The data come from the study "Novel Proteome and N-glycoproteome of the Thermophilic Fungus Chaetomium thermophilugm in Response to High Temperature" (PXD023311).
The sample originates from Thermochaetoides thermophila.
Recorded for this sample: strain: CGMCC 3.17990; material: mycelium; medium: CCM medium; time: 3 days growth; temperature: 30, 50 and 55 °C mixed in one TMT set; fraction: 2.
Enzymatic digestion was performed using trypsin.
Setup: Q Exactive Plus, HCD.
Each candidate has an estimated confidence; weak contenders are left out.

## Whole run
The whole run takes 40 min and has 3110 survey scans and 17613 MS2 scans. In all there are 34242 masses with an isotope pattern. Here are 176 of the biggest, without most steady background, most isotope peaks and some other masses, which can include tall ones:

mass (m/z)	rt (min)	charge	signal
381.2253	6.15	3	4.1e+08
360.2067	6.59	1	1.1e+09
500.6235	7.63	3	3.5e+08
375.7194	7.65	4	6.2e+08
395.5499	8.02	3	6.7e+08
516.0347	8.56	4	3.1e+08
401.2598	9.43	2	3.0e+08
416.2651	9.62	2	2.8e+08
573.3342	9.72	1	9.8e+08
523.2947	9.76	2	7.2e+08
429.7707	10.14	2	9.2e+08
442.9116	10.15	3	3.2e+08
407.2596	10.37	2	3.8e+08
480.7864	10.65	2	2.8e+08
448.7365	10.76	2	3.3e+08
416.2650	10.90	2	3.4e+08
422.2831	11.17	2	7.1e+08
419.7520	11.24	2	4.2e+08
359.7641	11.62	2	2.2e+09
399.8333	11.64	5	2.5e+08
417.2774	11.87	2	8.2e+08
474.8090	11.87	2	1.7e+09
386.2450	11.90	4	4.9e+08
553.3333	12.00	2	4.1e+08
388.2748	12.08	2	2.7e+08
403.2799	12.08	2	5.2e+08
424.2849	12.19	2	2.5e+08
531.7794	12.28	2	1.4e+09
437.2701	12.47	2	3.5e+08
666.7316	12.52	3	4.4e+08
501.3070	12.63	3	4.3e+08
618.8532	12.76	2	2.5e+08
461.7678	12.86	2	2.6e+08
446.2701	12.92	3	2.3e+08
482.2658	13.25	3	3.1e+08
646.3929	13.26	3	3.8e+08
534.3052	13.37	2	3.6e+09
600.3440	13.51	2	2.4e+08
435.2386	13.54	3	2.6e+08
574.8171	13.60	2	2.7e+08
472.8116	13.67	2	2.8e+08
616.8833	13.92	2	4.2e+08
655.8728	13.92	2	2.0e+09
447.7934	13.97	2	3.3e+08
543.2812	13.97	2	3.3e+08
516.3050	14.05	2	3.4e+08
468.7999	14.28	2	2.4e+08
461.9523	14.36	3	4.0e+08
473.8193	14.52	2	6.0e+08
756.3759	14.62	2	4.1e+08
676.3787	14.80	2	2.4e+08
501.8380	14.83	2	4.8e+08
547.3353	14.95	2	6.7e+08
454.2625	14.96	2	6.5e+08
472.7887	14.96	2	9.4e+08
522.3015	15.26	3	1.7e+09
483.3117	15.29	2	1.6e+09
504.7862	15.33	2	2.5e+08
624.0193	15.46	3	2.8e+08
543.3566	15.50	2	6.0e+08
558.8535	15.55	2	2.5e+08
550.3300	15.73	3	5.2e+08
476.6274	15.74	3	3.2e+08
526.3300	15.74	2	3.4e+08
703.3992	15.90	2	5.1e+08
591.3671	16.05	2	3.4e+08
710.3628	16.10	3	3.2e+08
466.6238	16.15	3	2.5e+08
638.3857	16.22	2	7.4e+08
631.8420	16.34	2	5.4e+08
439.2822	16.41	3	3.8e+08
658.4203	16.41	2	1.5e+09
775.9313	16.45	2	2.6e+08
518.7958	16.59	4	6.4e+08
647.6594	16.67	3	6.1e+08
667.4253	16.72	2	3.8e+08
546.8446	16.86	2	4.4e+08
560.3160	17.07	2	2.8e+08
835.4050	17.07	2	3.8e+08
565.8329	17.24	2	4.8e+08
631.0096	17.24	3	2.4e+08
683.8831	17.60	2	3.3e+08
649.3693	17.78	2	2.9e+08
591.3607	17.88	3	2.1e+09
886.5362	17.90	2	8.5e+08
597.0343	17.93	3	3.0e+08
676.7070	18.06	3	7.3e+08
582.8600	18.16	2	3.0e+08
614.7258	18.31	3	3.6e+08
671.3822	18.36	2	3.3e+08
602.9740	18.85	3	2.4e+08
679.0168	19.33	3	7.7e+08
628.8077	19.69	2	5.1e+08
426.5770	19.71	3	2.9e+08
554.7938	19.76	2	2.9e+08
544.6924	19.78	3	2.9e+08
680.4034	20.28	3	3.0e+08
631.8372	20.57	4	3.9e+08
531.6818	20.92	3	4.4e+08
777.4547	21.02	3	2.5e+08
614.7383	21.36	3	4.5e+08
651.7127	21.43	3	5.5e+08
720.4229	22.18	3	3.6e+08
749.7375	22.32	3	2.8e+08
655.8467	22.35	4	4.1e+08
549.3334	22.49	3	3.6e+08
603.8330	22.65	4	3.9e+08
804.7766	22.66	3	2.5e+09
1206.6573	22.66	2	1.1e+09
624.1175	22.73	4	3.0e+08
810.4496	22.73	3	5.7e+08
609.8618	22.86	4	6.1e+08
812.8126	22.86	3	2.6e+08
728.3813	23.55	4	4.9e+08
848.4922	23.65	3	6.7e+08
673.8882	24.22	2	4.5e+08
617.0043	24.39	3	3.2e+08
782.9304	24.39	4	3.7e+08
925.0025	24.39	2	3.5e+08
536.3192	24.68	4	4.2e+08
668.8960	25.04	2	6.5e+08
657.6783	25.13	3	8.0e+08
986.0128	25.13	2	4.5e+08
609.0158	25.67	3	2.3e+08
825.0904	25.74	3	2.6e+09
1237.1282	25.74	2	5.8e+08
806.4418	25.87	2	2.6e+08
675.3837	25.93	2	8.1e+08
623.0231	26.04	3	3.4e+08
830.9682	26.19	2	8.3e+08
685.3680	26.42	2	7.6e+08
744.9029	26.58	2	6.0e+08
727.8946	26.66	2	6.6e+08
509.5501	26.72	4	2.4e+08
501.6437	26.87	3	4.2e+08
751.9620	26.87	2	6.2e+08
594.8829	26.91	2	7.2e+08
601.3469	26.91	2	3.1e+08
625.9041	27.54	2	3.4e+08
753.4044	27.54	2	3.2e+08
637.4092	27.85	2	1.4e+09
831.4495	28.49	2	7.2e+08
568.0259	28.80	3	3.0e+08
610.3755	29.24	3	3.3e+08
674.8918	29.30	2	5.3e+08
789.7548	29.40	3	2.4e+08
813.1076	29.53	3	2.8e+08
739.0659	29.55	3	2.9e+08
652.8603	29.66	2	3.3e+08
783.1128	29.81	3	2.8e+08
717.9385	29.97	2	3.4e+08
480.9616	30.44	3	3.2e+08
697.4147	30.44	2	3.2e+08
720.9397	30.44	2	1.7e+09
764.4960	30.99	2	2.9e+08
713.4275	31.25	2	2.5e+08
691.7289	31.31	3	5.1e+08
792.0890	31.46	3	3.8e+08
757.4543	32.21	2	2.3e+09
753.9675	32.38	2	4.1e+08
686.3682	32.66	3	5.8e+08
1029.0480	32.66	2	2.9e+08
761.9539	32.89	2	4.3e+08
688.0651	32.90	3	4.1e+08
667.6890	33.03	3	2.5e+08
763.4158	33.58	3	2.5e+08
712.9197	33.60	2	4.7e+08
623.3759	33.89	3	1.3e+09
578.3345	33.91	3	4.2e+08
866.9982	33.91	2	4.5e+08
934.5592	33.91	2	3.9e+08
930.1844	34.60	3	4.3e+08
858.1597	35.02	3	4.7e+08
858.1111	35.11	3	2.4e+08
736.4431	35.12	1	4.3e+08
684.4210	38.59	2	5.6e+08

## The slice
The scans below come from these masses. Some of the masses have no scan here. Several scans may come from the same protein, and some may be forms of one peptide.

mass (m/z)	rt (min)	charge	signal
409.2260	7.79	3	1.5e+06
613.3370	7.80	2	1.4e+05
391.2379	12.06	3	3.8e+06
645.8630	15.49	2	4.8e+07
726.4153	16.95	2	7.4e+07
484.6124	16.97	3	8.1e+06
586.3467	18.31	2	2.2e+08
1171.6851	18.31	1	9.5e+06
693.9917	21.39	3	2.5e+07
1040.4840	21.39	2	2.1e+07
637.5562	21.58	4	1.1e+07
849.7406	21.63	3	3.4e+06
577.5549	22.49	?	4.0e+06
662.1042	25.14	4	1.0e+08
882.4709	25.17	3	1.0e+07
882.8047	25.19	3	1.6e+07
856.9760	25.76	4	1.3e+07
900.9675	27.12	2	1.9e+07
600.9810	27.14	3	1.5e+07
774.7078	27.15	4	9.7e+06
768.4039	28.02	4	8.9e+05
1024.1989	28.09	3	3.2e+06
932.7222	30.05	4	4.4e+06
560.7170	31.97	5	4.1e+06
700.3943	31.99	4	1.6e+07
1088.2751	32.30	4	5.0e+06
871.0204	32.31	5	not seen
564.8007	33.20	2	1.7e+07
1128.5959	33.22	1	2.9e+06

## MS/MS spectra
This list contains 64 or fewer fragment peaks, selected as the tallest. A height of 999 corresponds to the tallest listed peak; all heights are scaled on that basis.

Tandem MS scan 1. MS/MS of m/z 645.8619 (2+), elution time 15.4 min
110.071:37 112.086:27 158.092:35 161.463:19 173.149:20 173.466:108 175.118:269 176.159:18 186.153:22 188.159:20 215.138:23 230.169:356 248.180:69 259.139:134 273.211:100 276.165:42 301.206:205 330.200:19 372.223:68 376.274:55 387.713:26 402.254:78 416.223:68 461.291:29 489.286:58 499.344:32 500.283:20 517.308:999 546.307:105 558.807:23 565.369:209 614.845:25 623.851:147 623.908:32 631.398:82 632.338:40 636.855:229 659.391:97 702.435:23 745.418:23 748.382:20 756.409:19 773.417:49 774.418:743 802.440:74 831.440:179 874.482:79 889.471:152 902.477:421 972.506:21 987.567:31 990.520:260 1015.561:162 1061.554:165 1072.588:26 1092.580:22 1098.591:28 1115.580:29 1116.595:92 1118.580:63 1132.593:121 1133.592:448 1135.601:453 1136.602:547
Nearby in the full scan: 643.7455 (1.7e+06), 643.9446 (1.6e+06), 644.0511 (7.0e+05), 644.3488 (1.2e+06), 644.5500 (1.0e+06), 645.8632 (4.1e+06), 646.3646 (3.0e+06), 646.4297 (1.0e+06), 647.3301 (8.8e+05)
Peak assignments:
- R-NH3 immonium, 112.086
- y1-NH3, 158.092
- y1, 175.118
- internal LT, 215.138
- cleaved tag, 230.169
- y2-NH3, 259.139
- a1, 273.211
- y2, 276.165
- b1, 301.206
- y3-NH3, 372.223
- b2, 402.254
- a3, 461.291
- b3, 489.286
- y5-NH3, 500.283
- y5, 517.308
- b4, 546.307
- a5, 631.398
- y6, 632.338
- parent-H2O(2+), 636.855
- b5, 659.391
- y7, 745.418
- b6-H2O, 756.409
- b6, 774.418
- y8, 802.440
- b7, 831.440
- a8, 874.482
- y9, 889.471
- b8, 902.477
- y10-H2O, 972.506
- a9, 987.567
- y10, 990.520
- b9, 1015.561
- b10-H2O, 1098.591
Best candidate: [TMT6plex]-ATSGIN[Deamidated]GALTR 99%

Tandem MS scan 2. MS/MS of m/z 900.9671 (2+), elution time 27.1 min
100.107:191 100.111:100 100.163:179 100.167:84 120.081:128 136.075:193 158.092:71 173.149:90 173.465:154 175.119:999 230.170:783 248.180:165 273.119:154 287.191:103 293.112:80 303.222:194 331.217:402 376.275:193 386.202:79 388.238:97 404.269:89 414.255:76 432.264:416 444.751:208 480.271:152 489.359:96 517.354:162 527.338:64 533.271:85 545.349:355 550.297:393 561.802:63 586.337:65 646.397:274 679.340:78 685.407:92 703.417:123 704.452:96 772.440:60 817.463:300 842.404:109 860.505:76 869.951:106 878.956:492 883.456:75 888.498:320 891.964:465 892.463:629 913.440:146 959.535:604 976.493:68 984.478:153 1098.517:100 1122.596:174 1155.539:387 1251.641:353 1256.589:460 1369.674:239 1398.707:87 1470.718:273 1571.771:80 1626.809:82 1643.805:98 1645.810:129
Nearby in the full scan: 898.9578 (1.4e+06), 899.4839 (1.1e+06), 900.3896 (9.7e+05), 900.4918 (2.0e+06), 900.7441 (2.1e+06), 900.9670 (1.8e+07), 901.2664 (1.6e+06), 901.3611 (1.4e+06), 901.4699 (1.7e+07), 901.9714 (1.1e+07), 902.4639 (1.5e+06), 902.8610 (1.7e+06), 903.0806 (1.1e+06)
Peak assignments:
- F immonium, 120.081
- Y immonium, 136.075
- y1-NH3, 158.092
- y1, 175.119
- cleaved tag, 230.170
- y2-NH3, 273.119
- internal YE, 293.112
- a1, 303.222
- b1, 331.217
- y3-NH3, 386.202
- a2, 404.269
- b2-H2O, 414.255
- b2, 432.264
- a3, 517.354
- b3-H2O, 527.338
- y4-NH3, 533.271
- b3, 545.349
- y4, 550.297
- b4, 646.397
- y5, 679.340
- b5-H2O, 685.407
- b5, 703.417
- b6, 817.463
- y6, 842.404
- a7, 860.505
- b7, 888.498
- parent-H2O(2+), 891.964
- parent-NH3(2+), 892.463
- y7, 913.440
- b8, 959.535
- y8, 984.478
- y9, 1098.517
- b9, 1122.596
- y10, 1155.539
- b10, 1251.641
- y11, 1256.589
- y12, 1369.674
- b11, 1398.707
- y13, 1470.718
- b13, 1626.809
Best candidate: [TMT6plex]-TTLTGNAAYEFLDR 99%

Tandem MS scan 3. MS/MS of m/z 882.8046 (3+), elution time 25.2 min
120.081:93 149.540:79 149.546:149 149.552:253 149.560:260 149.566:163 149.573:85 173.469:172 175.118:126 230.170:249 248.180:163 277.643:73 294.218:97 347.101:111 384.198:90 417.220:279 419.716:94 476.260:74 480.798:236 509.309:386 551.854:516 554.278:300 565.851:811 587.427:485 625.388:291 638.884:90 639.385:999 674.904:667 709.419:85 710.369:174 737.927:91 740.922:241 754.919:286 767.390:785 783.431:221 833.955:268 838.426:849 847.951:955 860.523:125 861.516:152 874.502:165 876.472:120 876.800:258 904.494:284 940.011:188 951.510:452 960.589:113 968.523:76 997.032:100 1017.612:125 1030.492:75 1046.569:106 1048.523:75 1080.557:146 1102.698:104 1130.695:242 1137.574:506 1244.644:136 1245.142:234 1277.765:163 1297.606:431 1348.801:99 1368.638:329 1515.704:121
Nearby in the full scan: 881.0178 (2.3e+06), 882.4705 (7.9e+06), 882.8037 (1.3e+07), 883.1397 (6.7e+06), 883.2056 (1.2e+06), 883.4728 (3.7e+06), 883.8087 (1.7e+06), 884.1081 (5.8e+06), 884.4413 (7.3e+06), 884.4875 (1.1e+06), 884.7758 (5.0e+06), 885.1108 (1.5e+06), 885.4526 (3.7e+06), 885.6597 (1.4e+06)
Peak assignments:
- F immonium, 120.081
- y1, 175.118
- cleaved tag, 230.170
- y5(2+), 277.643
- b1(2+), 294.218
- internal C[Carbamidomethyl]GE, 347.101
- y8(2+), 384.198
- y4, 417.220
- y9(2+), 419.716
- y10(2+), 476.260
- b4(2+), 480.798
- b5(2+), 509.309
- y5, 554.278
- b6(2+), 565.851
- b1, 587.427
- b7(2+), 639.385
- b8(2+), 674.904
- y7, 710.369
- b9(2+), 754.919
- y8, 767.390
- b10(2+), 783.431
- y9, 838.426
- b11(2+), 847.951
- parent-H2O(3+), 876.472
- parent-NH3(3+), 876.800
- b12(2+), 904.494
- b13(2+), 940.011
- y10, 951.510
- b4, 960.589
- b14(2+), 968.523
- b15(2+), 997.032
- b5, 1017.612
- b16(2+), 1046.569
- y11, 1080.557
- a6, 1102.698
- b6, 1130.695
- y12, 1137.574
- b7, 1277.765
- y13, 1297.606
- b8, 1348.801
- y14, 1368.638
- y15, 1515.704
Best candidate: [TMT6plex]-K[TMT6plex]PFEGLFAC[Carbamidomethyl]GELAGGVHGANR selected as M+1 99%

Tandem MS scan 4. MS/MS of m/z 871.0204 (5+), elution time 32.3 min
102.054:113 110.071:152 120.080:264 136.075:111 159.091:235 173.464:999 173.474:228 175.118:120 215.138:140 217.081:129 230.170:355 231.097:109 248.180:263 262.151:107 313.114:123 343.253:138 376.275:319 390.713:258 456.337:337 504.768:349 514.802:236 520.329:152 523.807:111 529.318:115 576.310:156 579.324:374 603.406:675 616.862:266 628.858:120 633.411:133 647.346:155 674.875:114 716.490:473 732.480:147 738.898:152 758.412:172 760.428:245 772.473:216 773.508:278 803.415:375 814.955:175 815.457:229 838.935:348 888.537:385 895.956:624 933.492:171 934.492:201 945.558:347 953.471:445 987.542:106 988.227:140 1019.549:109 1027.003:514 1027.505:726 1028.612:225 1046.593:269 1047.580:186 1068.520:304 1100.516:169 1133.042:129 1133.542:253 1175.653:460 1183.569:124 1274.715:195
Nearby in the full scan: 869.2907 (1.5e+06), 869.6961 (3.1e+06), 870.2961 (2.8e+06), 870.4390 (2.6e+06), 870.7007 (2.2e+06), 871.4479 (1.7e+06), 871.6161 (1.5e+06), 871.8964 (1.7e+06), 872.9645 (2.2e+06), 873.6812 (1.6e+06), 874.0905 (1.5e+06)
Peak assignments:
- E immonium, 102.054
- F immonium, 120.080
- y1, 175.118
- internal LT, 215.138
- internal TD, 217.081
- cleaved tag, 230.170
- internal TE, 231.097
- y2, 262.151
- b1, 343.253
- b2, 456.337
- y5, 576.310
- b3, 603.406
- y9(2+), 616.862
- y6, 647.346
- b4, 716.490
- y11(2+), 738.898
- y7, 760.428
- b5, 773.508
- y12(2+), 803.415
- y13(2+), 838.935
- b6, 888.537
- y14(2+), 895.956
- b7, 945.558
- y15(2+), 953.471
- y16(2+), 1027.003
- y16(2+) M+1, 1027.505
- y17-CH4SO(2+), 1068.520
- y17(2+), 1100.516
- b9, 1175.653
- b10, 1274.715
Best candidate: [TMT6plex]-IIFLGDGTEVLTDSDDTEM[Oxidation]FDNAEEDK[TMT6plex]DLASQVSR selected as M+1 99%

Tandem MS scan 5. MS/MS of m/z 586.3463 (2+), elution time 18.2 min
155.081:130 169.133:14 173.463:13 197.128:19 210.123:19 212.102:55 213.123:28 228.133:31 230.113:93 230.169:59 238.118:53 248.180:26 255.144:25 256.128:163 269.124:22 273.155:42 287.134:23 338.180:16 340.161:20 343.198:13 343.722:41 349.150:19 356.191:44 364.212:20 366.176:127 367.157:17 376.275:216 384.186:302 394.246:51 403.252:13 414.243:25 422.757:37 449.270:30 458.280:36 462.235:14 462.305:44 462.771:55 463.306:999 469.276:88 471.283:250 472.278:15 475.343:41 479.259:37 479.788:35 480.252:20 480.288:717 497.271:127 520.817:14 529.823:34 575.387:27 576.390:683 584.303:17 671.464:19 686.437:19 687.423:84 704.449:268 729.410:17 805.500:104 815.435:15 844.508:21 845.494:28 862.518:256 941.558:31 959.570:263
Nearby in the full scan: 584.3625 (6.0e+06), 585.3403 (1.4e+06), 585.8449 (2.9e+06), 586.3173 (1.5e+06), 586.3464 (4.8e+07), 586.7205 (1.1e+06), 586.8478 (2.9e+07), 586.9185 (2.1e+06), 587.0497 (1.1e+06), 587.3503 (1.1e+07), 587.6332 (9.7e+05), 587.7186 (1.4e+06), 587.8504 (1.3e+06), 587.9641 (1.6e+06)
Peak assignments:
- internal PG, 155.081
- internal VP-CO, 169.133
- internal VP, 197.128
- internal TQ-H2O, 212.102
- b2, 213.123
- internal TQ, 230.113
- cleaved tag, 230.169
- internal PGT-H2O, 238.118
- internal PGT, 256.128
- internal GTQ-H2O, 269.124
- internal GTQ, 287.134
- internal TQI, 343.198
- y4-H2O(2+), 343.722
- y1, 376.275
- internal PGTQ, 384.186
- y5-H2O(2+), 394.246
- y5(2+), 403.252
- y6-H2O(2+), 422.757
- y2, 463.306
- y7-H2O(2+), 471.283
- y7(2+), 480.288
- internal PGTQI, 497.271
- y8-H2O(2+), 520.817
- y8(2+), 529.823
- y3, 576.390
- internal PGTQIS, 584.303
- y4-H2O, 686.437
- y4-NH3, 687.423
- y4, 704.449
- y5, 805.500
- y6-H2O, 844.508
- y6-NH3, 845.494
- y6, 862.518
- y7-H2O, 941.558
- y7, 959.570
Best candidate: [Acetyl]-AVPGTQISK[TMT6plex] 99%

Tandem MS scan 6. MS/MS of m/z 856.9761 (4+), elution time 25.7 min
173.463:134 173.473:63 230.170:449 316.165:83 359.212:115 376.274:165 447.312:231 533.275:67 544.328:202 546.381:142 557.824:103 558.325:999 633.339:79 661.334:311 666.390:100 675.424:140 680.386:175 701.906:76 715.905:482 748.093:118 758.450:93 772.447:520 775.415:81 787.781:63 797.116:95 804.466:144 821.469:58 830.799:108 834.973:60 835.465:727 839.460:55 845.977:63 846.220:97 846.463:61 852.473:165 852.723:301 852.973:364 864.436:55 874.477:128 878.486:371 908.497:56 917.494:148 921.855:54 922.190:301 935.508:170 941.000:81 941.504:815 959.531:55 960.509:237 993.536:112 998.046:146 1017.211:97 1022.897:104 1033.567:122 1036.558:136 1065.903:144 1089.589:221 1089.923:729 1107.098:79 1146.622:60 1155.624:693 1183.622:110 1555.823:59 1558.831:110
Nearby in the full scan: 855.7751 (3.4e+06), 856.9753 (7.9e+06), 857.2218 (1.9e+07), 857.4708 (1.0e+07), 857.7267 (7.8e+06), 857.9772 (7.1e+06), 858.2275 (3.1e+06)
Peak assignments:
- cleaved tag, 230.170
- internal PFA, 316.165
- b1, 359.212
- y1, 376.274
- y2, 447.312
- b3, 533.275
- y3, 546.381
- b6(2+), 558.325
- a4, 633.339
- b4, 661.334
- y4, 675.424
- b8(2+), 680.386
- b9(2+), 715.905
- b14(3+), 748.093
- b10(2+), 772.447
- b15(3+), 797.116
- y5, 804.466
- b16(3+), 830.799
- y10(2+), 835.465
- parent-H2O(4+), 852.473
- parent-NH3(4+), 852.723
- parent-NH3(4+) M+1, 852.973
- b17(3+), 874.477
- b12(2+), 878.486
- b18(3+), 917.494
- y18(3+), 922.190
- y6, 935.508
- y12(2+), 941.504
- b19(3+), 960.509
- b20(3+), 993.536
- y13(2+), 998.046
- b21(3+), 1017.211
- y21(3+), 1022.897
- y14(2+), 1033.567
- y7, 1036.558
- y15(2+), 1107.098
- y16-H2O(2+), 1146.622
- y16(2+), 1155.624
- y8, 1183.622
Best candidate: [TMT6plex]-ESSQPK[TMT6plex]PFAIPDK[TMT6plex]EFTMEEVAK[TMT6plex] 99%

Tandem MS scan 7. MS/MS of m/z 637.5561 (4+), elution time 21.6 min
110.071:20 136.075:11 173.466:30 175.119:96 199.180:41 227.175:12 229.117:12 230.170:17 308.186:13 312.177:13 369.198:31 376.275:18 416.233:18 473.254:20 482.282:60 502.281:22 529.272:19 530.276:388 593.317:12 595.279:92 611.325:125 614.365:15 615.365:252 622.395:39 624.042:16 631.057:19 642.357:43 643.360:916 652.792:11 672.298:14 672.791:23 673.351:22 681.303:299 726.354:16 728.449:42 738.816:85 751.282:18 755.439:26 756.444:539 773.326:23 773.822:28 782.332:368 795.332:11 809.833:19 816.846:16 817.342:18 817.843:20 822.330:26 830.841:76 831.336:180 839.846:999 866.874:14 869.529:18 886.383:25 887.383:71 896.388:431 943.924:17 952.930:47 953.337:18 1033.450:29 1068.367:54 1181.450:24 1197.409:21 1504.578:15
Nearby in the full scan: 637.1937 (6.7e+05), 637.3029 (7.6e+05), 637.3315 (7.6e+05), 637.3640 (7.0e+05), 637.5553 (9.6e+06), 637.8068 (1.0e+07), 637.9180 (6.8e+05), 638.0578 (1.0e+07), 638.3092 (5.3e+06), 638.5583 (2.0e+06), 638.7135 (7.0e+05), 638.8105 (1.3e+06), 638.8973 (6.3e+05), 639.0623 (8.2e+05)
Peak assignments:
- H immonium, 110.071
- y1, 175.119
- internal IL-CO, 199.180
- internal IL, 227.175
- internal LN[Deamidated], 229.117
- cleaved tag, 230.170
- y2, 312.177
- y3, 369.198
- b2, 416.233
- b3, 473.254
- y4, 482.282
- a4, 502.281
- b4, 530.276
- y5-H2O, 593.317
- y9(2+), 595.279
- y5, 611.325
- a5, 615.365
- b5, 643.360
- y10(2+), 652.792
- y11-H2O(2+), 672.298
- y11-NH3(2+), 672.791
- y11(2+), 681.303
- y6, 726.354
- a6, 728.449
- y12(2+), 738.816
- b6, 756.444
- y13-H2O(2+), 773.326
- y13-NH3(2+), 773.822
- y13(2+), 782.332
- y14-H2O(2+), 830.841
- y14-NH3(2+), 831.336
- y14(2+), 839.846
- b7, 869.529
- y7, 886.383
- y15-H2O(2+), 887.383
- y15(2+), 896.388
- y16-H2O(2+), 943.924
- y16(2+), 952.930
- y8, 1033.450
Best candidate: [TMT6plex]-GEGGILLN[Deamidated]SDGDRFC[Carbamidomethyl]DELGHR 90%

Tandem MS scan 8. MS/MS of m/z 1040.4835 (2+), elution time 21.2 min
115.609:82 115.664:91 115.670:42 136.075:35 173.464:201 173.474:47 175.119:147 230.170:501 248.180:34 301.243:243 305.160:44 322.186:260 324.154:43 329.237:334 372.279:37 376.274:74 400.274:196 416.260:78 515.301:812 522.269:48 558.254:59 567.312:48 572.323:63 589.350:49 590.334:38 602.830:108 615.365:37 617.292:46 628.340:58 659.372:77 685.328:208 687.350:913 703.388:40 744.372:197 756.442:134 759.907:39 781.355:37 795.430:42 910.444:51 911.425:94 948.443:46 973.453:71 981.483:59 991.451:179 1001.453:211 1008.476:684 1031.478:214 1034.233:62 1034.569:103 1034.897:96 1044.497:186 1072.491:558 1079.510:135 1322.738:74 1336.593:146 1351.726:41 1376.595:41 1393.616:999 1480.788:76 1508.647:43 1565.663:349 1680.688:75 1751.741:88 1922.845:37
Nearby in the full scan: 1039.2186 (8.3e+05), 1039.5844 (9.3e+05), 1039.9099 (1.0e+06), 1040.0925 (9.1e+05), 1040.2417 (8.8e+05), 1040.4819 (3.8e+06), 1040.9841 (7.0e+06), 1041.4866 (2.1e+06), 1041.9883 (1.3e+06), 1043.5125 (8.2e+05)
Peak assignments:
- Y immonium, 136.075
- y1, 175.119
- cleaved tag, 230.170
- a1, 301.243
- y2-NH3, 305.160
- y2, 322.186
- internal PPE, 324.154
- b1, 329.237
- a2, 372.279
- b2, 400.274
- b3, 515.301
- y4, 522.269
- internal PPEYA, 558.254
- b4, 572.323
- y5, 685.328
- b5, 687.350
- b6, 744.372
- y7, 911.425
- a8, 973.453
- y8-NH3, 991.451
- b8, 1001.453
- y8, 1008.476
- parent-H2O(2+), 1031.478
- a9, 1044.497
- b9, 1072.491
- y9, 1079.510
- y11, 1336.593
- y12-NH3, 1376.595
- y12, 1393.616
- y13, 1508.647
- y14, 1565.663
- y15, 1680.688
- y16, 1751.741
Best candidate: [TMT6plex]-VAN[Deamidated]GDGPC[Carbamidomethyl]APPEYAEFR 99%

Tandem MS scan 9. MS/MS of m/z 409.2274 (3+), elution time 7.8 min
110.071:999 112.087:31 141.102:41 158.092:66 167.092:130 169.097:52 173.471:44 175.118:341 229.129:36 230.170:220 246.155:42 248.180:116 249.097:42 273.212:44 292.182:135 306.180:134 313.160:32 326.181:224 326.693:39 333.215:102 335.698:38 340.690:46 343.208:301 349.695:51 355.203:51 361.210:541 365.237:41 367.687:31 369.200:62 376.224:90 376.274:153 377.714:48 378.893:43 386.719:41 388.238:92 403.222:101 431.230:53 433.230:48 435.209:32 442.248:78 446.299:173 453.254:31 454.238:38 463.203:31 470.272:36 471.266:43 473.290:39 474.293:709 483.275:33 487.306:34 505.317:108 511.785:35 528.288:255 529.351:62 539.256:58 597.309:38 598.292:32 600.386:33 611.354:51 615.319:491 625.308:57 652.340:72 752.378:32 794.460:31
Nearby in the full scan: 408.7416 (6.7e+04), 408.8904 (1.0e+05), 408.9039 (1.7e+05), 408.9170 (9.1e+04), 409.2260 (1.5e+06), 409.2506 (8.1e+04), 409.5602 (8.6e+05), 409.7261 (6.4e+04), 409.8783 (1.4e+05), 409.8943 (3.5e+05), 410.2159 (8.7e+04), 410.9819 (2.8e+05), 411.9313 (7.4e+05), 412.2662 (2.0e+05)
Peak assignments:
- H immonium, 110.071
- R-NH3 immonium, 112.087
- internal PA-CO, 141.102
- y1-NH3, 158.092
- internal PA, 169.097
- y1, 175.118
- y2-NH3, 229.129
- cleaved tag, 230.170
- y2, 246.155
- b3(2+), 306.180
- y3-NH3, 326.181
- a1, 333.215
- b4-H2O(2+), 340.690
- y3, 343.208
- b4(2+), 349.695
- b1, 361.210
- y7-H2O(2+), 367.687
- b5-H2O(2+), 369.200
- parent-H2O(3+), 403.222
- y8(2+), 433.230
- a2, 446.299
- y4-H2O, 453.254
- y4-NH3, 454.238
- y4, 471.266
- b2, 474.293
- y5, 528.288
- y6-H2O, 597.309
- y6-NH3, 598.292
- b3, 611.354
- y6, 615.319
- y7, 752.378
Best candidate: [TMT6plex]-MIHSGQPAR 99%

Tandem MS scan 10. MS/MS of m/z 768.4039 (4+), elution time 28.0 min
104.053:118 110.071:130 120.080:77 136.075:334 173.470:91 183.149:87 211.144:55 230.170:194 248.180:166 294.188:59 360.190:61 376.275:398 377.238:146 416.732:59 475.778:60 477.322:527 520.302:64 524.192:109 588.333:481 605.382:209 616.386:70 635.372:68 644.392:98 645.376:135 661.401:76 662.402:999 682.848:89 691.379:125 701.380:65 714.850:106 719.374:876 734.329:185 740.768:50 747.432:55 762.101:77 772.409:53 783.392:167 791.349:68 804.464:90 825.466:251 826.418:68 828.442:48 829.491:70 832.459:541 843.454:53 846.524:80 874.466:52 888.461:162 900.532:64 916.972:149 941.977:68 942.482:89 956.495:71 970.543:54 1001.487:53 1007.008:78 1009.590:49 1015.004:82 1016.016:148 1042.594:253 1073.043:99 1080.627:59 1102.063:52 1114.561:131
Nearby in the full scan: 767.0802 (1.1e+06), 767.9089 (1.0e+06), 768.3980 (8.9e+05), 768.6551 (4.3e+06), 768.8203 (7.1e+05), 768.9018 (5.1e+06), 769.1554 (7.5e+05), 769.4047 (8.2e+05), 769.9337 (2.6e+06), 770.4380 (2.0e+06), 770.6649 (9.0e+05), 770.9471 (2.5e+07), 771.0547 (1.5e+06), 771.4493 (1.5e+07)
Peak assignments:
- M immonium, 104.053
- H immonium, 110.071
- F immonium, 120.080
- Y immonium, 136.075
- internal IP-CO, 183.149
- internal IP, 211.144
- cleaved tag, 230.170
- y3-H2O(2+), 294.188
- y1, 376.275
- b1, 377.238
- y2, 477.322
- internal PEHC[Carbamidomethyl], 524.192
- b3, 588.333
- y3, 605.382
- y4-H2O, 644.392
- y4-NH3, 645.376
- y4, 662.402
- a4, 691.379
- b4, 719.374
- internal PIPEHC[Carbamidomethyl], 734.329
- b11(2+), 783.392
- a5, 804.464
- y5, 825.466
- b5, 832.459
- b13(2+), 888.461
- b14(2+), 916.972
- b15-H2O(2+), 956.495
- b16-H2O(2+), 1007.008
- y16(2+), 1015.004
- b16(2+), 1016.016
- b7, 1042.594
- b17(2+), 1073.043
- b18-H2O(2+), 1114.561
Best candidate: [TMT6plex]-FPNMIPIPEHC[Carbamidomethyl]PLGPTNTYGQTK[TMT6plex] 99%

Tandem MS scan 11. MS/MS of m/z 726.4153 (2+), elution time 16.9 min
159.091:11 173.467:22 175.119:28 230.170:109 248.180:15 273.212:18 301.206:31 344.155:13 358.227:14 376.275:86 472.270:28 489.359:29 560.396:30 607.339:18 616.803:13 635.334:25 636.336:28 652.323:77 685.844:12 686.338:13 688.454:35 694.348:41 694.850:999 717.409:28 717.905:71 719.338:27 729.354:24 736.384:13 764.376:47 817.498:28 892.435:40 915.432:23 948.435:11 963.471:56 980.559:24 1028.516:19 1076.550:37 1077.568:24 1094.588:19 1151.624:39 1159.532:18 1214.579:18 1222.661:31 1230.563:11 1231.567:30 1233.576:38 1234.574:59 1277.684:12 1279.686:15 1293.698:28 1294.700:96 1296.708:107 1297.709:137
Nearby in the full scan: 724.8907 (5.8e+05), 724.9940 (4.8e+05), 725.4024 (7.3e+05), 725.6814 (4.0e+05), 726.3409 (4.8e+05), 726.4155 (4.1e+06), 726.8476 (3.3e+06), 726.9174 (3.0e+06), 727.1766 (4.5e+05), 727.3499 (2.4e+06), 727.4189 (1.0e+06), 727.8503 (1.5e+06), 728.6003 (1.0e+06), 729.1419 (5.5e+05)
Peak assignments:
- cleaved tag, 230.170
- a1, 273.212
- b1, 301.206
- b2, 358.227
- y1, 376.275
- b3, 472.270
- y2, 489.359
- y3, 560.396
- a4, 607.339
- b4, 635.334
- y4, 688.454
- parent-H2O(2+), 717.409
- parent-NH3(2+), 717.905
- a5, 736.384
- b5, 764.376
- y5, 817.498
- b6, 892.435
- b7, 963.471
- y6, 980.559
- b8, 1076.550
- y7-NH3, 1077.568
- y8, 1151.624
Best candidate: [TMT6plex]-AGNYEQALK[TMT6plex] 99%

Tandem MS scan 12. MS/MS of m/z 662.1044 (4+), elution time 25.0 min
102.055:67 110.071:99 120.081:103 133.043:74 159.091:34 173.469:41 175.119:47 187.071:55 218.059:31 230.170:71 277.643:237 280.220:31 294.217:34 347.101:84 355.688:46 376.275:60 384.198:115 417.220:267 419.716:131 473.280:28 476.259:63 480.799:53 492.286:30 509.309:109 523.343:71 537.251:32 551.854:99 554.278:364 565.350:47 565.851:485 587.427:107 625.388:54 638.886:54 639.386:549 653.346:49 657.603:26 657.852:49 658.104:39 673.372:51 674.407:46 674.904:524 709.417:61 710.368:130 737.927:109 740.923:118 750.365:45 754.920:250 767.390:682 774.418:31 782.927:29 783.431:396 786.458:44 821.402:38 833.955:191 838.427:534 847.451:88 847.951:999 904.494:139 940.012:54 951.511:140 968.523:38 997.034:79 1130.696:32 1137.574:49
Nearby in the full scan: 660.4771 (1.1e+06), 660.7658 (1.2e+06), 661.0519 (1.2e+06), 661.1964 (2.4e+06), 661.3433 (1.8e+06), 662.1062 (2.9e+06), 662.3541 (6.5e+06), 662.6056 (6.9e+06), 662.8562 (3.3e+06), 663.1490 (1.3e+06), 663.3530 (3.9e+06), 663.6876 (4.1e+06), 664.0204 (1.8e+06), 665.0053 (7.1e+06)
Peak assignments:
- E immonium, 102.055
- H immonium, 110.071
- F immonium, 120.081
- C(cam) immonium, 133.043
- y1, 175.119
- internal EG, 187.071
- internal C[Carbamidomethyl]G, 218.059
- cleaved tag, 230.170
- y5(2+), 277.643
- b1(2+), 294.217
- internal C[Carbamidomethyl]GE, 347.101
- y7(2+), 355.688
- y8(2+), 384.198
- y4, 417.220
- y9(2+), 419.716
- y10(2+), 476.259
- b4(2+), 480.799
- b5(2+), 509.309
- y5-NH3, 537.251
- y5, 554.278
- b6(2+), 565.851
- b1, 587.427
- b7(2+), 639.386
- y6, 653.346
- parent-H2O(4+), 657.603
- parent-NH3(4+), 657.852
- parent-NH3(4+) M+1, 658.104
- b8(2+), 674.904
- y7, 710.368
- y8-NH3, 750.365
- b9(2+), 754.920
- y8, 767.390
- b10-H2O(2+), 774.418
- b10(2+), 783.431
- y9-NH3, 821.402
- y9, 838.427
- b11(2+), 847.951
- b12(2+), 904.494
- b13(2+), 940.012
- y10, 951.511
- b14(2+), 968.523
- b15(2+), 997.034
- b6, 1130.696
- y12, 1137.574
Best candidate: [TMT6plex]-K[TMT6plex]PFEGLFAC[Carbamidomethyl]GELAGGVHGANR 99%

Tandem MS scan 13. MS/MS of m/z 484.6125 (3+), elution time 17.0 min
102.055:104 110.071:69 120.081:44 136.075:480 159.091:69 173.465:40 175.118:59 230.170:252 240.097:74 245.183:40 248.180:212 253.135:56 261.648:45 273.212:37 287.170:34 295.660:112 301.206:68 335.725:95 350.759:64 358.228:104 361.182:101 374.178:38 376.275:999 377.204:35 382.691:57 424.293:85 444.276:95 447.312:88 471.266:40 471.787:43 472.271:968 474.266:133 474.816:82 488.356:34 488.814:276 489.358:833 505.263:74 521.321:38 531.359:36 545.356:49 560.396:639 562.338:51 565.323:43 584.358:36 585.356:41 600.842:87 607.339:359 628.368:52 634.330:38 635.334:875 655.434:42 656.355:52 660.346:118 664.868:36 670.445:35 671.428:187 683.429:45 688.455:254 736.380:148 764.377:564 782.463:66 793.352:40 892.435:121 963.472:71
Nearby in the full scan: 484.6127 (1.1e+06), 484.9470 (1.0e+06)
Same neutral mass as scan 11, in a different charge state and at about the same time. Recurring here: scan 11's b4, b5, b6, b7, y1, y2, y3 and y4.
Peak assignments:
- E immonium, 102.055
- Y immonium, 136.075
- cleaved tag, 230.170
- y2(2+), 245.183
- a1, 273.212
- b1, 301.206
- b2, 358.228
- y1, 376.275
- a3, 444.276
- b3, 472.271
- y2, 489.358
- y3, 560.396
- a4, 607.339
- b4, 635.334
- y4-H2O, 670.445
- y4-NH3, 671.428
- y4, 688.455
- a5, 736.380
- b5, 764.377
- b6, 892.435
- b7, 963.472
Best candidate: [TMT6plex]-AGNYEQALK[TMT6plex] 99%

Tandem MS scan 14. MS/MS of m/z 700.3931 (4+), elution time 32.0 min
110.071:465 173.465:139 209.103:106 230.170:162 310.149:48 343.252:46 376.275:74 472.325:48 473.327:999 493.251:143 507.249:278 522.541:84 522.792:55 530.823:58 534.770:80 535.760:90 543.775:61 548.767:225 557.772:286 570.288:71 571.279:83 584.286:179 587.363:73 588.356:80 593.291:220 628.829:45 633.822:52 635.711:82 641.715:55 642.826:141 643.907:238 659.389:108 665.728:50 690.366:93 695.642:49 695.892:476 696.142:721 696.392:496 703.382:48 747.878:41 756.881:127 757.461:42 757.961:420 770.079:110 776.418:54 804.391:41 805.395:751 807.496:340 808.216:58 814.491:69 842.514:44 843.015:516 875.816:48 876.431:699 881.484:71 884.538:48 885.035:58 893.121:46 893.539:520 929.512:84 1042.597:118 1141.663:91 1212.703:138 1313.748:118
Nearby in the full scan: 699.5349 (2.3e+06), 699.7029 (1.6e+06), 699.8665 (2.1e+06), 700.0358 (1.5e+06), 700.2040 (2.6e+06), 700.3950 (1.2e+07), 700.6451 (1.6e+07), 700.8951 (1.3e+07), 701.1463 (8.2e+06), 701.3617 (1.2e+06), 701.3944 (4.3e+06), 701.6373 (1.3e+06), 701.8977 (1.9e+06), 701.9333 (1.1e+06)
Peak assignments:
- H immonium, 110.071
- internal AH, 209.103
- cleaved tag, 230.170
- internal AHT, 310.149
- b1, 343.252
- y1, 376.275
- y2, 473.327
- b7(2+), 507.249
- y5(2+), 530.823
- b8-H2O(2+), 548.767
- b8(2+), 557.772
- b9-H2O(2+), 584.286
- y6(2+), 587.363
- y3, 588.356
- b9(2+), 593.291
- b10-H2O(2+), 633.822
- y13(3+), 641.715
- b10(2+), 642.826
- y7(2+), 643.907
- b4, 690.366
- parent-H2O(4+), 695.892
- parent-NH3(4+), 696.142
- parent-NH3(4+) M+1, 696.392
- y4, 703.382
- b12-H2O(2+), 747.878
- b12(2+), 756.881
- y9(2+), 757.961
- b5, 805.395
- y10(2+), 807.496
- y11(2+), 843.015
- b6, 876.431
- y12-H2O(2+), 884.538
- y12-H2O(2+) M+1, 885.035
- y12(2+), 893.539
Best candidate: [TMT6plex]-ISMEDAHTAVLDLLK[TMT6plex]DDPK[TMT6plex] 99%

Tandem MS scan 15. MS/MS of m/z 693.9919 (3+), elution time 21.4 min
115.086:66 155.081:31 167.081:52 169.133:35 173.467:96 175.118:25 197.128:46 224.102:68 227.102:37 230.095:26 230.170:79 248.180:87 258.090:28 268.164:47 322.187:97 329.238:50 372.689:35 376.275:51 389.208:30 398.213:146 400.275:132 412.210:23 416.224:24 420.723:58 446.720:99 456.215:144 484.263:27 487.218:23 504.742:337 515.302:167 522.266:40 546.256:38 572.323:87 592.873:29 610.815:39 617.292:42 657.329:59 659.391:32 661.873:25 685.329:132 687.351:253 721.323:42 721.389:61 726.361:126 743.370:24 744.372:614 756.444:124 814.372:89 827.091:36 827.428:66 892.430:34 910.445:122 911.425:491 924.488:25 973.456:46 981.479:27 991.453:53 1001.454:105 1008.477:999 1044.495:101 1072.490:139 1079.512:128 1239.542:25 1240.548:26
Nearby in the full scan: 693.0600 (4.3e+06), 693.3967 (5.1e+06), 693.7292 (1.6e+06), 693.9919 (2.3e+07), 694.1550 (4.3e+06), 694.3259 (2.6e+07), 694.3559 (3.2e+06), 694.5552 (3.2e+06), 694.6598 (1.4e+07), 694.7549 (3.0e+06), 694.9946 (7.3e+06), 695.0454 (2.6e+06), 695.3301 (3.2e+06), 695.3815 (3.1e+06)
Same neutral mass as scan 8, at another charge and at about the same time. The peaks in common include that scan's b9, y1, y2, y4, y5, y7, y8 and y9.
Peak assignments:
- internal GP, 155.081
- y1, 175.118
- internal PE, 227.102
- internal PC[Carbamidomethyl]-CO, 230.095
- cleaved tag, 230.170
- internal PC[Carbamidomethyl], 258.090
- y2, 322.187
- b1, 329.238
- b2, 400.275
- y7(2+), 456.215
- internal PPEY, 487.218
- y8(2+), 504.742
- b3, 515.302
- y4, 522.266
- b4, 572.323
- y5, 685.329
- b5, 687.351
- b6-H2O, 726.361
- b6, 744.372
- y6, 814.372
- y7, 911.425
- a8, 973.456
- y8-NH3, 991.453
- b8, 1001.454
- y8, 1008.477
- a9, 1044.495
- b9, 1072.490
- y9, 1079.512
- y10, 1239.542
- y10 M+1, 1240.548
Best candidate: [TMT6plex]-VAN[Deamidated]GDGPC[Carbamidomethyl]APPEYAEFR 99%

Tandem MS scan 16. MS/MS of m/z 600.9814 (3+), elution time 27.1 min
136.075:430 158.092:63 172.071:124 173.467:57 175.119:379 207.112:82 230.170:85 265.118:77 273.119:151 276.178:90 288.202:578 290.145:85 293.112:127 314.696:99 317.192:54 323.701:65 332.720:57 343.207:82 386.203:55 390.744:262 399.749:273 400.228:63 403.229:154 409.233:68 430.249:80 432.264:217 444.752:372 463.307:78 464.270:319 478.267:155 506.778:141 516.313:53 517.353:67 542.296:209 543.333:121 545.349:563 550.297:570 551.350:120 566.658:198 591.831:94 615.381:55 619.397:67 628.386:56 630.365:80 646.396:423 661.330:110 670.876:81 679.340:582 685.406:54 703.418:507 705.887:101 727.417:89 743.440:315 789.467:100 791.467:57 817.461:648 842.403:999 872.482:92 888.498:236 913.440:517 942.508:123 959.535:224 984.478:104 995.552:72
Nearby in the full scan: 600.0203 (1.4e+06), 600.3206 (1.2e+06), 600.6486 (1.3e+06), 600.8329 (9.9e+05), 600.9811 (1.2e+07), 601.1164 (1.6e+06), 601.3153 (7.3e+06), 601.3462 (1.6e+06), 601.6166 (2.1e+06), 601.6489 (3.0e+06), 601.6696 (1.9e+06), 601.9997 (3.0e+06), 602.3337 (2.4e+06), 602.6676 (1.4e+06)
Same neutral mass as scan 2, at another charge and at about the same time. Shared peaks include scan 2's b7, b8, y1, y4, y5, y6, y7 and y8.
Peak assignments:
- Y immonium, 136.075
- y1-NH3, 158.092
- internal GN, 172.071
- y1, 175.119
- cleaved tag, 230.170
- internal YE-CO, 265.118
- y2-NH3, 273.119
- y2, 290.145
- internal YE, 293.112
- y3-NH3, 386.203
- y3, 403.229
- b2, 432.264
- a3, 517.353
- b3, 545.349
- y4, 550.297
- b4-H2O, 628.386
- b4, 646.396
- y5-H2O, 661.330
- y5, 679.340
- b5-H2O, 685.406
- b5, 703.418
- a6, 789.467
- b6, 817.461
- y6, 842.403
- b7, 888.498
- y7, 913.440
- b8-NH3, 942.508
- b8, 959.535
- y8, 984.478
Best candidate: [TMT6plex]-TTLTGNAAYEFLDR 99%

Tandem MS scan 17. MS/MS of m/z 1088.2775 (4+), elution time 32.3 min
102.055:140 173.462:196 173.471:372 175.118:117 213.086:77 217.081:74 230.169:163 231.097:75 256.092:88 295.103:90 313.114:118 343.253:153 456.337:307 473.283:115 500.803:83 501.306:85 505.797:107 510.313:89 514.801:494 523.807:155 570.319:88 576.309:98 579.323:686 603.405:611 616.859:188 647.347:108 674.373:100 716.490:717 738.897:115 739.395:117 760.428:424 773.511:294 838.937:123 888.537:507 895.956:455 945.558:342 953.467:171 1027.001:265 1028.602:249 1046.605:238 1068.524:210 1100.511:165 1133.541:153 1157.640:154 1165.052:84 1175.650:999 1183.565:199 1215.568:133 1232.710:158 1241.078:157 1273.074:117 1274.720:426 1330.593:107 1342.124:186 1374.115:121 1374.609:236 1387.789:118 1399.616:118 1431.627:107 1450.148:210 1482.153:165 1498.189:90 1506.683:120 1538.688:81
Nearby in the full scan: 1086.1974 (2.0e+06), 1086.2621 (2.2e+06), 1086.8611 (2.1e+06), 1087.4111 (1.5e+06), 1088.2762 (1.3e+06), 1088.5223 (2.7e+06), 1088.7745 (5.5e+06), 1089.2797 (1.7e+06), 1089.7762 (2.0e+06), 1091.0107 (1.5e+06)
Peak assignments:
- E immonium, 102.055
- y1, 175.118
- internal TE-H2O, 213.086
- internal TD, 217.081
- cleaved tag, 230.169
- internal TE, 231.097
- b1, 343.253
- b2, 456.337
- y5, 576.309
- b3, 603.405
- y9(2+), 616.859
- y6, 647.347
- y10(2+), 674.373
- b4, 716.490
- y11(2+), 738.897
- y11(2+) M+1, 739.395
- y7, 760.428
- b5, 773.511
- y13(2+), 838.937
- b6, 888.537
- y14(2+), 895.956
- b7, 945.558
- y15(2+), 953.467
- y16(2+), 1027.001
- b8-H2O, 1028.602
- b8, 1046.605
- y17-CH4SO(2+), 1068.524
- y17(2+), 1100.511
- b9-H2O, 1157.640
- y18(2+), 1165.052
- b9, 1175.650
- y19-CH4SO(2+), 1183.565
- y19(2+), 1215.568
- y9, 1232.710
- y20-CH4SO(2+), 1241.078
- y20(2+), 1273.074
- b10, 1274.720
- y21(2+), 1330.593
- y22(2+), 1374.115
- y22(2+) M+1, 1374.609
- b11, 1387.789
- y23-CH4SO(2+), 1399.616
- y23(2+), 1431.627
- y24-CH4SO(2+), 1450.148
- y24(2+), 1482.153
- y25-CH4SO(2+), 1506.683
- y25(2+), 1538.688
Best candidate: [TMT6plex]-IIFLGDGTEVLTDSDDTEM[Oxidation]FDNAEEDK[TMT6plex]DLASQVSR 99%

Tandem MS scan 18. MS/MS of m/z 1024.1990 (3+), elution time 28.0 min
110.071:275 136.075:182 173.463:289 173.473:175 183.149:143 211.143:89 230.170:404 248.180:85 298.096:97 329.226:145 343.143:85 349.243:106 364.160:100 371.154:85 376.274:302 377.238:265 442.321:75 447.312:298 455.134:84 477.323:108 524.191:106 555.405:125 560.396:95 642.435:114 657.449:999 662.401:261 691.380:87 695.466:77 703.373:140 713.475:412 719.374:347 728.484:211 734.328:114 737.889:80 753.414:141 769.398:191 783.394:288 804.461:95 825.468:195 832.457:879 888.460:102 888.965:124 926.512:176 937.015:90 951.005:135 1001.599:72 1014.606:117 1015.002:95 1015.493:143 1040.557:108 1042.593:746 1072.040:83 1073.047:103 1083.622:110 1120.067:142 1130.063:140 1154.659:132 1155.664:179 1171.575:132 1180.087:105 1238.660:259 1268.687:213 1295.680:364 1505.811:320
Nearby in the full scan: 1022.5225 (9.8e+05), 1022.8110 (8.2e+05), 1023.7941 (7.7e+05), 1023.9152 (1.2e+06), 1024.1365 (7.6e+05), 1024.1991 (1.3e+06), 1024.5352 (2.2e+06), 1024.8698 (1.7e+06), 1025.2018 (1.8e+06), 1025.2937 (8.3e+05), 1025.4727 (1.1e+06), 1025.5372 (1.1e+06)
Same neutral mass as scan 10, in a different charge state and at about the same time. Shared peaks include that scan's b11(2+), b13(2+), b17(2+), y1, y2, y4, y5 and y16(2+).
Peak assignments:
- H immonium, 110.071
- Y immonium, 136.075
- internal IP-CO, 183.149
- internal IP, 211.143
- cleaved tag, 230.170
- internal HC[Carbamidomethyl], 298.096
- internal PNM, 343.143
- a1, 349.243
- internal PEH, 364.160
- y1, 376.274
- b1, 377.238
- y2, 477.323
- internal PEHC[Carbamidomethyl], 524.191
- y4, 662.401
- a4, 691.380
- b10(2+), 703.373
- b4, 719.374
- internal PIPEHC[Carbamidomethyl], 734.328
- y12(2+), 753.414
- b11(2+), 783.394
- a5, 804.461
- y5, 825.468
- b5, 832.457
- b13(2+), 888.460
- b13(2+) M+1, 888.965
- y6, 926.512
- y16(2+), 1015.002
- y7, 1040.557
- b7, 1042.593
- b17(2+), 1073.047
- y18(2+), 1120.067
- y9, 1238.660
- b9, 1268.687
- y10, 1295.680
- y12, 1505.811
Best candidate: [TMT6plex]-FPNMIPIPEHC[Carbamidomethyl]PLGPTNTYGQTK[TMT6plex] 99%

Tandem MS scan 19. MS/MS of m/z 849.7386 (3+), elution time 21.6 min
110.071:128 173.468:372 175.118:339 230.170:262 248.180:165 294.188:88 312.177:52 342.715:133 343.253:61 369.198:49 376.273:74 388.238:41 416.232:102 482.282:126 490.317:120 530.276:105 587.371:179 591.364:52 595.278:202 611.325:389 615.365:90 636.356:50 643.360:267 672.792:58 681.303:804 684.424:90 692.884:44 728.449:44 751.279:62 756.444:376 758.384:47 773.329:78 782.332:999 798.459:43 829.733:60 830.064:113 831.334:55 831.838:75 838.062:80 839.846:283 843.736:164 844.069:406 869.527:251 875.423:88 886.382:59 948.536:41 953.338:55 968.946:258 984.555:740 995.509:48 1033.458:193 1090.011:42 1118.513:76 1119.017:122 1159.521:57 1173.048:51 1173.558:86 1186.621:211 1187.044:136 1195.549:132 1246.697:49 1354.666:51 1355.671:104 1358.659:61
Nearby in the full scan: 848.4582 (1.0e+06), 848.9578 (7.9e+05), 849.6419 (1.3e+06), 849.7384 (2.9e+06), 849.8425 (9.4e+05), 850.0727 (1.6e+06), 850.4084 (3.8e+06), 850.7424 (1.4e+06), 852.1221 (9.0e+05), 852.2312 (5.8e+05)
The same neutral mass as scan 7, at another charge and at about the same time. Recurring here: that scan's y4, y5, y7, y8, y9(2+), y11(2+), y13(2+) and y14(2+).
Peak assignments:
- H immonium, 110.071
- y1, 175.118
- cleaved tag, 230.170
- y2, 312.177
- y3, 369.198
- a2, 388.238
- b2, 416.232
- y4, 482.282
- b4, 530.276
- y9(2+), 595.278
- y5, 611.325
- a5, 615.365
- b5, 643.360
- y11-NH3(2+), 672.792
- y11(2+), 681.303
- a6, 728.449
- b6, 756.444
- y13-H2O(2+), 773.329
- y13(2+), 782.332
- y14-NH3(2+), 831.334
- y14-NH3(2+) M+1, 831.838
- y14(2+), 839.846
- parent-H2O(3+), 843.736
- parent-NH3(3+), 844.069
- b7, 869.527
- y7, 886.382
- b16(2+), 968.946
- b8, 984.555
- y8, 1033.458
- b18(2+), 1090.011
- b19(2+), 1118.513
- b19(2+) M+1, 1119.017
- b10, 1186.621
- b20(2+), 1187.044
- b12, 1358.659
Best candidate: [TMT6plex]-GEGGILLN[Deamidated]SDGDRFC[Carbamidomethyl]DELGHR 99%

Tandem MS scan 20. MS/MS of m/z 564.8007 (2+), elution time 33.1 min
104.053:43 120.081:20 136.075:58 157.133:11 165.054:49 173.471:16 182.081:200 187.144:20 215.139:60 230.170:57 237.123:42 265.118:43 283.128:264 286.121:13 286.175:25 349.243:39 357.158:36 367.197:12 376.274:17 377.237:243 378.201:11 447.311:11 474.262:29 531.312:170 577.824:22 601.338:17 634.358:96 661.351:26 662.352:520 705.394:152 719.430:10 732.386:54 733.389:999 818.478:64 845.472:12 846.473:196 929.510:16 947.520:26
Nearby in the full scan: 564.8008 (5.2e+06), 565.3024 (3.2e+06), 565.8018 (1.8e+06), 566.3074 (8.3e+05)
Peak assignments:
- M immonium, 104.053
- F immonium, 120.081
- Y immonium, 136.075
- y1, 182.081
- internal IT-CO, 187.144
- internal IT, 215.139
- cleaved tag, 230.170
- y2-H2O, 265.118
- y2, 283.128
- internal PGM, 286.121
- internal AIT, 286.175
- a1, 349.243
- internal PGMA, 357.158
- b1, 377.237
- y3-H2O, 378.201
- b3, 531.312
- a4, 634.358
- b4, 662.352
- a5, 705.394
- b5, 733.389
- a6, 818.478
- b6, 846.473
- b7-H2O, 929.510
- b7, 947.520
Best candidate: [TMT6plex]-FPGMAITY 99%

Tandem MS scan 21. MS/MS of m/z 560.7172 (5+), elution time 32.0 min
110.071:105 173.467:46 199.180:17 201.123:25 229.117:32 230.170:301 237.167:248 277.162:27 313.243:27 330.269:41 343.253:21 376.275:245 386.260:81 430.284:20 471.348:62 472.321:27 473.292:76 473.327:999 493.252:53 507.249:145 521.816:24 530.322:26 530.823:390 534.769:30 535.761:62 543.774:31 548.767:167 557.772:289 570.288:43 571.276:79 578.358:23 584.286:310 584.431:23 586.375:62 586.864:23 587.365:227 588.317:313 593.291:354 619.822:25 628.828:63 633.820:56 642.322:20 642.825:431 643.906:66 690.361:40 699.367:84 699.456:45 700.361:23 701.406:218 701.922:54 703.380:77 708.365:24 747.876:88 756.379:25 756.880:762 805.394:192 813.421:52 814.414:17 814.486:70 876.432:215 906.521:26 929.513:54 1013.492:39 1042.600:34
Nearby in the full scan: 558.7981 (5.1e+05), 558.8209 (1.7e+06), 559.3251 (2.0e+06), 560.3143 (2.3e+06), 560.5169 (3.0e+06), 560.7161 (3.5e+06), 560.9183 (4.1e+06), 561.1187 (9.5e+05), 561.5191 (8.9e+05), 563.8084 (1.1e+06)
Peak assignments:
- H immonium, 110.071
- internal LD-CO, 201.123
- internal LD, 229.117
- cleaved tag, 230.170
- y2(2+), 237.167
- b1, 343.253
- y1, 376.275
- b2, 430.284
- internal LK[TMT6plex], 471.348
- internal K[TMT6plex]D, 473.292
- y2, 473.327
- b7(2+), 507.249
- y5-H2O(2+), 521.816
- y5(2+), 530.823
- b8-H2O(2+), 548.767
- b8(2+), 557.772
- y6-H2O(2+), 578.358
- b9-H2O(2+), 584.286
- internal LLK[TMT6plex], 584.431
- internal LK[TMT6plex]D, 586.375
- y6(2+), 587.365
- internal K[TMT6plex]DD, 588.317
- b9(2+), 593.291
- b10-H2O(2+), 633.820
- b10(2+), 642.825
- y7(2+), 643.906
- b4, 690.361
- b11(2+), 699.367
- internal DLLK[TMT6plex], 699.456
- internal LK[TMT6plex]DD, 701.406
- y4, 703.380
- b12-H2O(2+), 747.876
- b12(2+), 756.880
- b5, 805.394
- b13(2+), 813.421
- b6, 876.432
- b7, 1013.492
Best candidate: [TMT6plex]-ISMEDAHTAVLDLLK[TMT6plex]DDPK[TMT6plex] selected as M+1 99%

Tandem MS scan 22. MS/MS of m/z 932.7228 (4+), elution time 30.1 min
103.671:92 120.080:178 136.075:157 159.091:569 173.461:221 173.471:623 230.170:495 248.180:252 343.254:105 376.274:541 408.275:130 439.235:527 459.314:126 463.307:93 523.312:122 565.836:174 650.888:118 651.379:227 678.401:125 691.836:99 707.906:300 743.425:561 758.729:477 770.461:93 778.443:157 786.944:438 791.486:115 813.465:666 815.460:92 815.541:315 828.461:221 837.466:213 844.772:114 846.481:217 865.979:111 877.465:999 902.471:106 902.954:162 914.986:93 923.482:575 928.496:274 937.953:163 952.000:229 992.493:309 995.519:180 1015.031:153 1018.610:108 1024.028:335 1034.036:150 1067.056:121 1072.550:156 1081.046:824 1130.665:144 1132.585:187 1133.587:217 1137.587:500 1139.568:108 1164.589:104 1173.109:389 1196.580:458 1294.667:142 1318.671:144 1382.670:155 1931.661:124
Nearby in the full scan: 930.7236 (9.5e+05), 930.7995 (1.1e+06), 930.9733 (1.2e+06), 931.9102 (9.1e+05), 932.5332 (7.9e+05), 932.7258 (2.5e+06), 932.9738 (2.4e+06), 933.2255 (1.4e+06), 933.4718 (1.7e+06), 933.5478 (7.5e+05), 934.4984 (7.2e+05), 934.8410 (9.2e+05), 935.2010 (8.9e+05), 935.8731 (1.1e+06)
Peak assignments:
- F immonium, 120.080
- W immonium, 159.091
- cleaved tag, 230.170
- b1, 343.254
- y1, 376.274
- b3(2+), 408.275
- y5(2+), 439.235
- y2-CH4SO, 459.314
- y2, 523.312
- b5(2+), 565.836
- b7(2+), 650.888
- y3, 651.379
- y9(2+), 691.836
- b8(2+), 707.906
- b9(2+), 743.425
- b10-NH3(2+), 778.443
- b10(2+), 786.944
- y5-CH4SO, 813.465
- b3, 815.541
- b11-H2O(2+), 828.461
- b11(2+), 837.466
- b12(2+), 865.979
- y5, 877.465
- b13-NH3(2+), 914.986
- b13(2+), 923.482
- y6-CH4SO, 928.496
- b14(2+), 952.000
- y6, 992.493
- b15(2+), 995.519
- b16-H2O(2+), 1015.031
- b16(2+), 1024.028
- b17-NH3(2+), 1072.550
- b17(2+), 1081.046
- b5, 1130.665
- y8-CH4SO, 1132.585
- y8-CH4SO M+1, 1133.587
- b18(2+), 1137.587
- y7, 1139.568
- b19-NH3(2+), 1164.589
- b19(2+), 1173.109
- y8, 1196.580
- b21(2+), 1294.667
- y9-CH4SO, 1318.671
- y9, 1382.670
Best candidate: [TMT6plex]-IK[TMT6plex]DWEGINASTGDGSGNLAWGFDPEQM[Oxidation]K[TMT6plex] selected as M+1 99%

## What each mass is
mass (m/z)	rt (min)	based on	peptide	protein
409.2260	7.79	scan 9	[TMT6plex]-MIHSGQPAR	40S ribosomal protein S3 (G0S6I7)
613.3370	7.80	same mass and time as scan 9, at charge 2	[TMT6plex]-MIHSGQPAR	40S ribosomal protein S3 (G0S6I7)
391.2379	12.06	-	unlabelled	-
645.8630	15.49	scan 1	[TMT6plex]-ATSGIN[Deamidated]GALTR	fumarate reductase (NADH) (G0SBV6)
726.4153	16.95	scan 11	[TMT6plex]-AGNYEQALK[TMT6plex]	Protein phosphatase 2C homolog 2 (G0SD91)
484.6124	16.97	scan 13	[TMT6plex]-AGNYEQALK[TMT6plex]	Protein phosphatase 2C homolog 2 (G0SD91)
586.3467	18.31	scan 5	[Acetyl]-AVPGTQISK[TMT6plex]	40S ribosomal protein S3 (G0S6I7)
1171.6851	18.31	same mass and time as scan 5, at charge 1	[Acetyl]-AVPGTQISK[TMT6plex]	40S ribosomal protein S3 (G0S6I7)
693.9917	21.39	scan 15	[TMT6plex]-VAN[Deamidated]GDGPC[Carbamidomethyl]APPEYAEFR	Protein phosphatase 2C homolog 2 (G0SD91)
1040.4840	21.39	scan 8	[TMT6plex]-VAN[Deamidated]GDGPC[Carbamidomethyl]APPEYAEFR	Protein phosphatase 2C homolog 2 (G0SD91)
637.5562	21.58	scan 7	[TMT6plex]-GEGGILLN[Deamidated]SDGDRFC[Carbamidomethyl]DELGHR	fumarate reductase (NADH) (G0SBV6)
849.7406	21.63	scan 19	[TMT6plex]-GEGGILLN[Deamidated]SDGDRFC[Carbamidomethyl]DELGHR	fumarate reductase (NADH) (G0SBV6)
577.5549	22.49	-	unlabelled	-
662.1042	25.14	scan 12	[TMT6plex]-K[TMT6plex]PFEGLFAC[Carbamidomethyl]GELAGGVHGANR	fumarate reductase (NADH) (G0SBV6)
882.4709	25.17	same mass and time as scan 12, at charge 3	[TMT6plex]-K[TMT6plex]PFEGLFAC[Carbamidomethyl]GELAGGVHGANR	fumarate reductase (NADH) (G0SBV6)
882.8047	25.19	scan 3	[TMT6plex]-K[TMT6plex]PFEGLFAC[Carbamidomethyl]GELAGGVHGANR selected as M+1	fumarate reductase (NADH) (G0SBV6)
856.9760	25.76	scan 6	[TMT6plex]-ESSQPK[TMT6plex]PFAIPDK[TMT6plex]EFTMEEVAK[TMT6plex]	fumarate reductase (NADH) (G0SBV6)
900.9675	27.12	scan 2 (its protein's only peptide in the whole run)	[TMT6plex]-TTLTGNAAYEFLDR	Mitochondrial ribosomal protein l7-like protein (G0SE17) (rests on one peptide)
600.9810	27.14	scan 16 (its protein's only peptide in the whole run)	[TMT6plex]-TTLTGNAAYEFLDR	Mitochondrial ribosomal protein l7-like protein (G0SE17) (rests on one peptide)
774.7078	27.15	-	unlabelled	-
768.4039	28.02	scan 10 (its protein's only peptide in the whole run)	[TMT6plex]-FPNMIPIPEHC[Carbamidomethyl]PLGPTNTYGQTK[TMT6plex]	UDP-glucose 4-epimerase (G0S804) (rests on one peptide)
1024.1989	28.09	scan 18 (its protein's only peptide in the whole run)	[TMT6plex]-FPNMIPIPEHC[Carbamidomethyl]PLGPTNTYGQTK[TMT6plex]	UDP-glucose 4-epimerase (G0S804) (rests on one peptide)
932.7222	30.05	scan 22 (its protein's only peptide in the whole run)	[TMT6plex]-IK[TMT6plex]DWEGINASTGDGSGNLAWGFDPEQM[Oxidation]K[TMT6plex] selected as M+1	Mitochondrial ribosomal protein l7-like protein (G0SE17) (rests on one peptide)
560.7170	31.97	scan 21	[TMT6plex]-ISMEDAHTAVLDLLK[TMT6plex]DDPK[TMT6plex] selected as M+1	Protein phosphatase 2C homolog 2 (G0SD91)
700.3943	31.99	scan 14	[TMT6plex]-ISMEDAHTAVLDLLK[TMT6plex]DDPK[TMT6plex]	Protein phosphatase 2C homolog 2 (G0SD91)
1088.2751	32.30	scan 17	[TMT6plex]-IIFLGDGTEVLTDSDDTEM[Oxidation]FDNAEEDK[TMT6plex]DLASQVSR	Protein phosphatase 2C homolog 2 (G0SD91)
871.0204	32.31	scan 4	[TMT6plex]-IIFLGDGTEVLTDSDDTEM[Oxidation]FDNAEEDK[TMT6plex]DLASQVSR selected as M+1	Protein phosphatase 2C homolog 2 (G0SD91)
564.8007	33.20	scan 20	[TMT6plex]-FPGMAITY	fumarate reductase (NADH) (G0SBV6)
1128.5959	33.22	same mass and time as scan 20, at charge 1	[TMT6plex]-FPGMAITY	fumarate reductase (NADH) (G0SBV6)

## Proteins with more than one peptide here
- Scans 1, 3, 6, 7, 12, 19 and 20: 5 peptides of fumarate reductase (NADH) (CTHT_0054940, G0SBV6, Chaetomium thermophilum). These scans cover residues 45-55, 130-137, 273-293, 420-440 and 529-550 of its 624 residues.
- Scans 2, 16 and 22: 2 peptides of Mitochondrial ribosomal protein l7-like protein (CTHT_0062090, G0SE17, Chaetomium thermophilum). These scans cover residues 252-265 and 274-301 of its 352 residues.
- Scans 4, 8, 11, 13, 14, 15, 17 and 21: 4 peptides of Protein phosphatase 2C homolog 2 (CTHT_0050940, G0SD91, Chaetomium thermophilum). These scans cover residues 34-52, 95-103, 312-328 and 361-395 of its 437 residues.
- Scans 5 and 9: 2 peptides of 40S ribosomal protein S3 (CTHT_0026360, G0S6I7, Chaetomium thermophilum). These scans cover residues 2-10 and 160-168 of its 254 residues.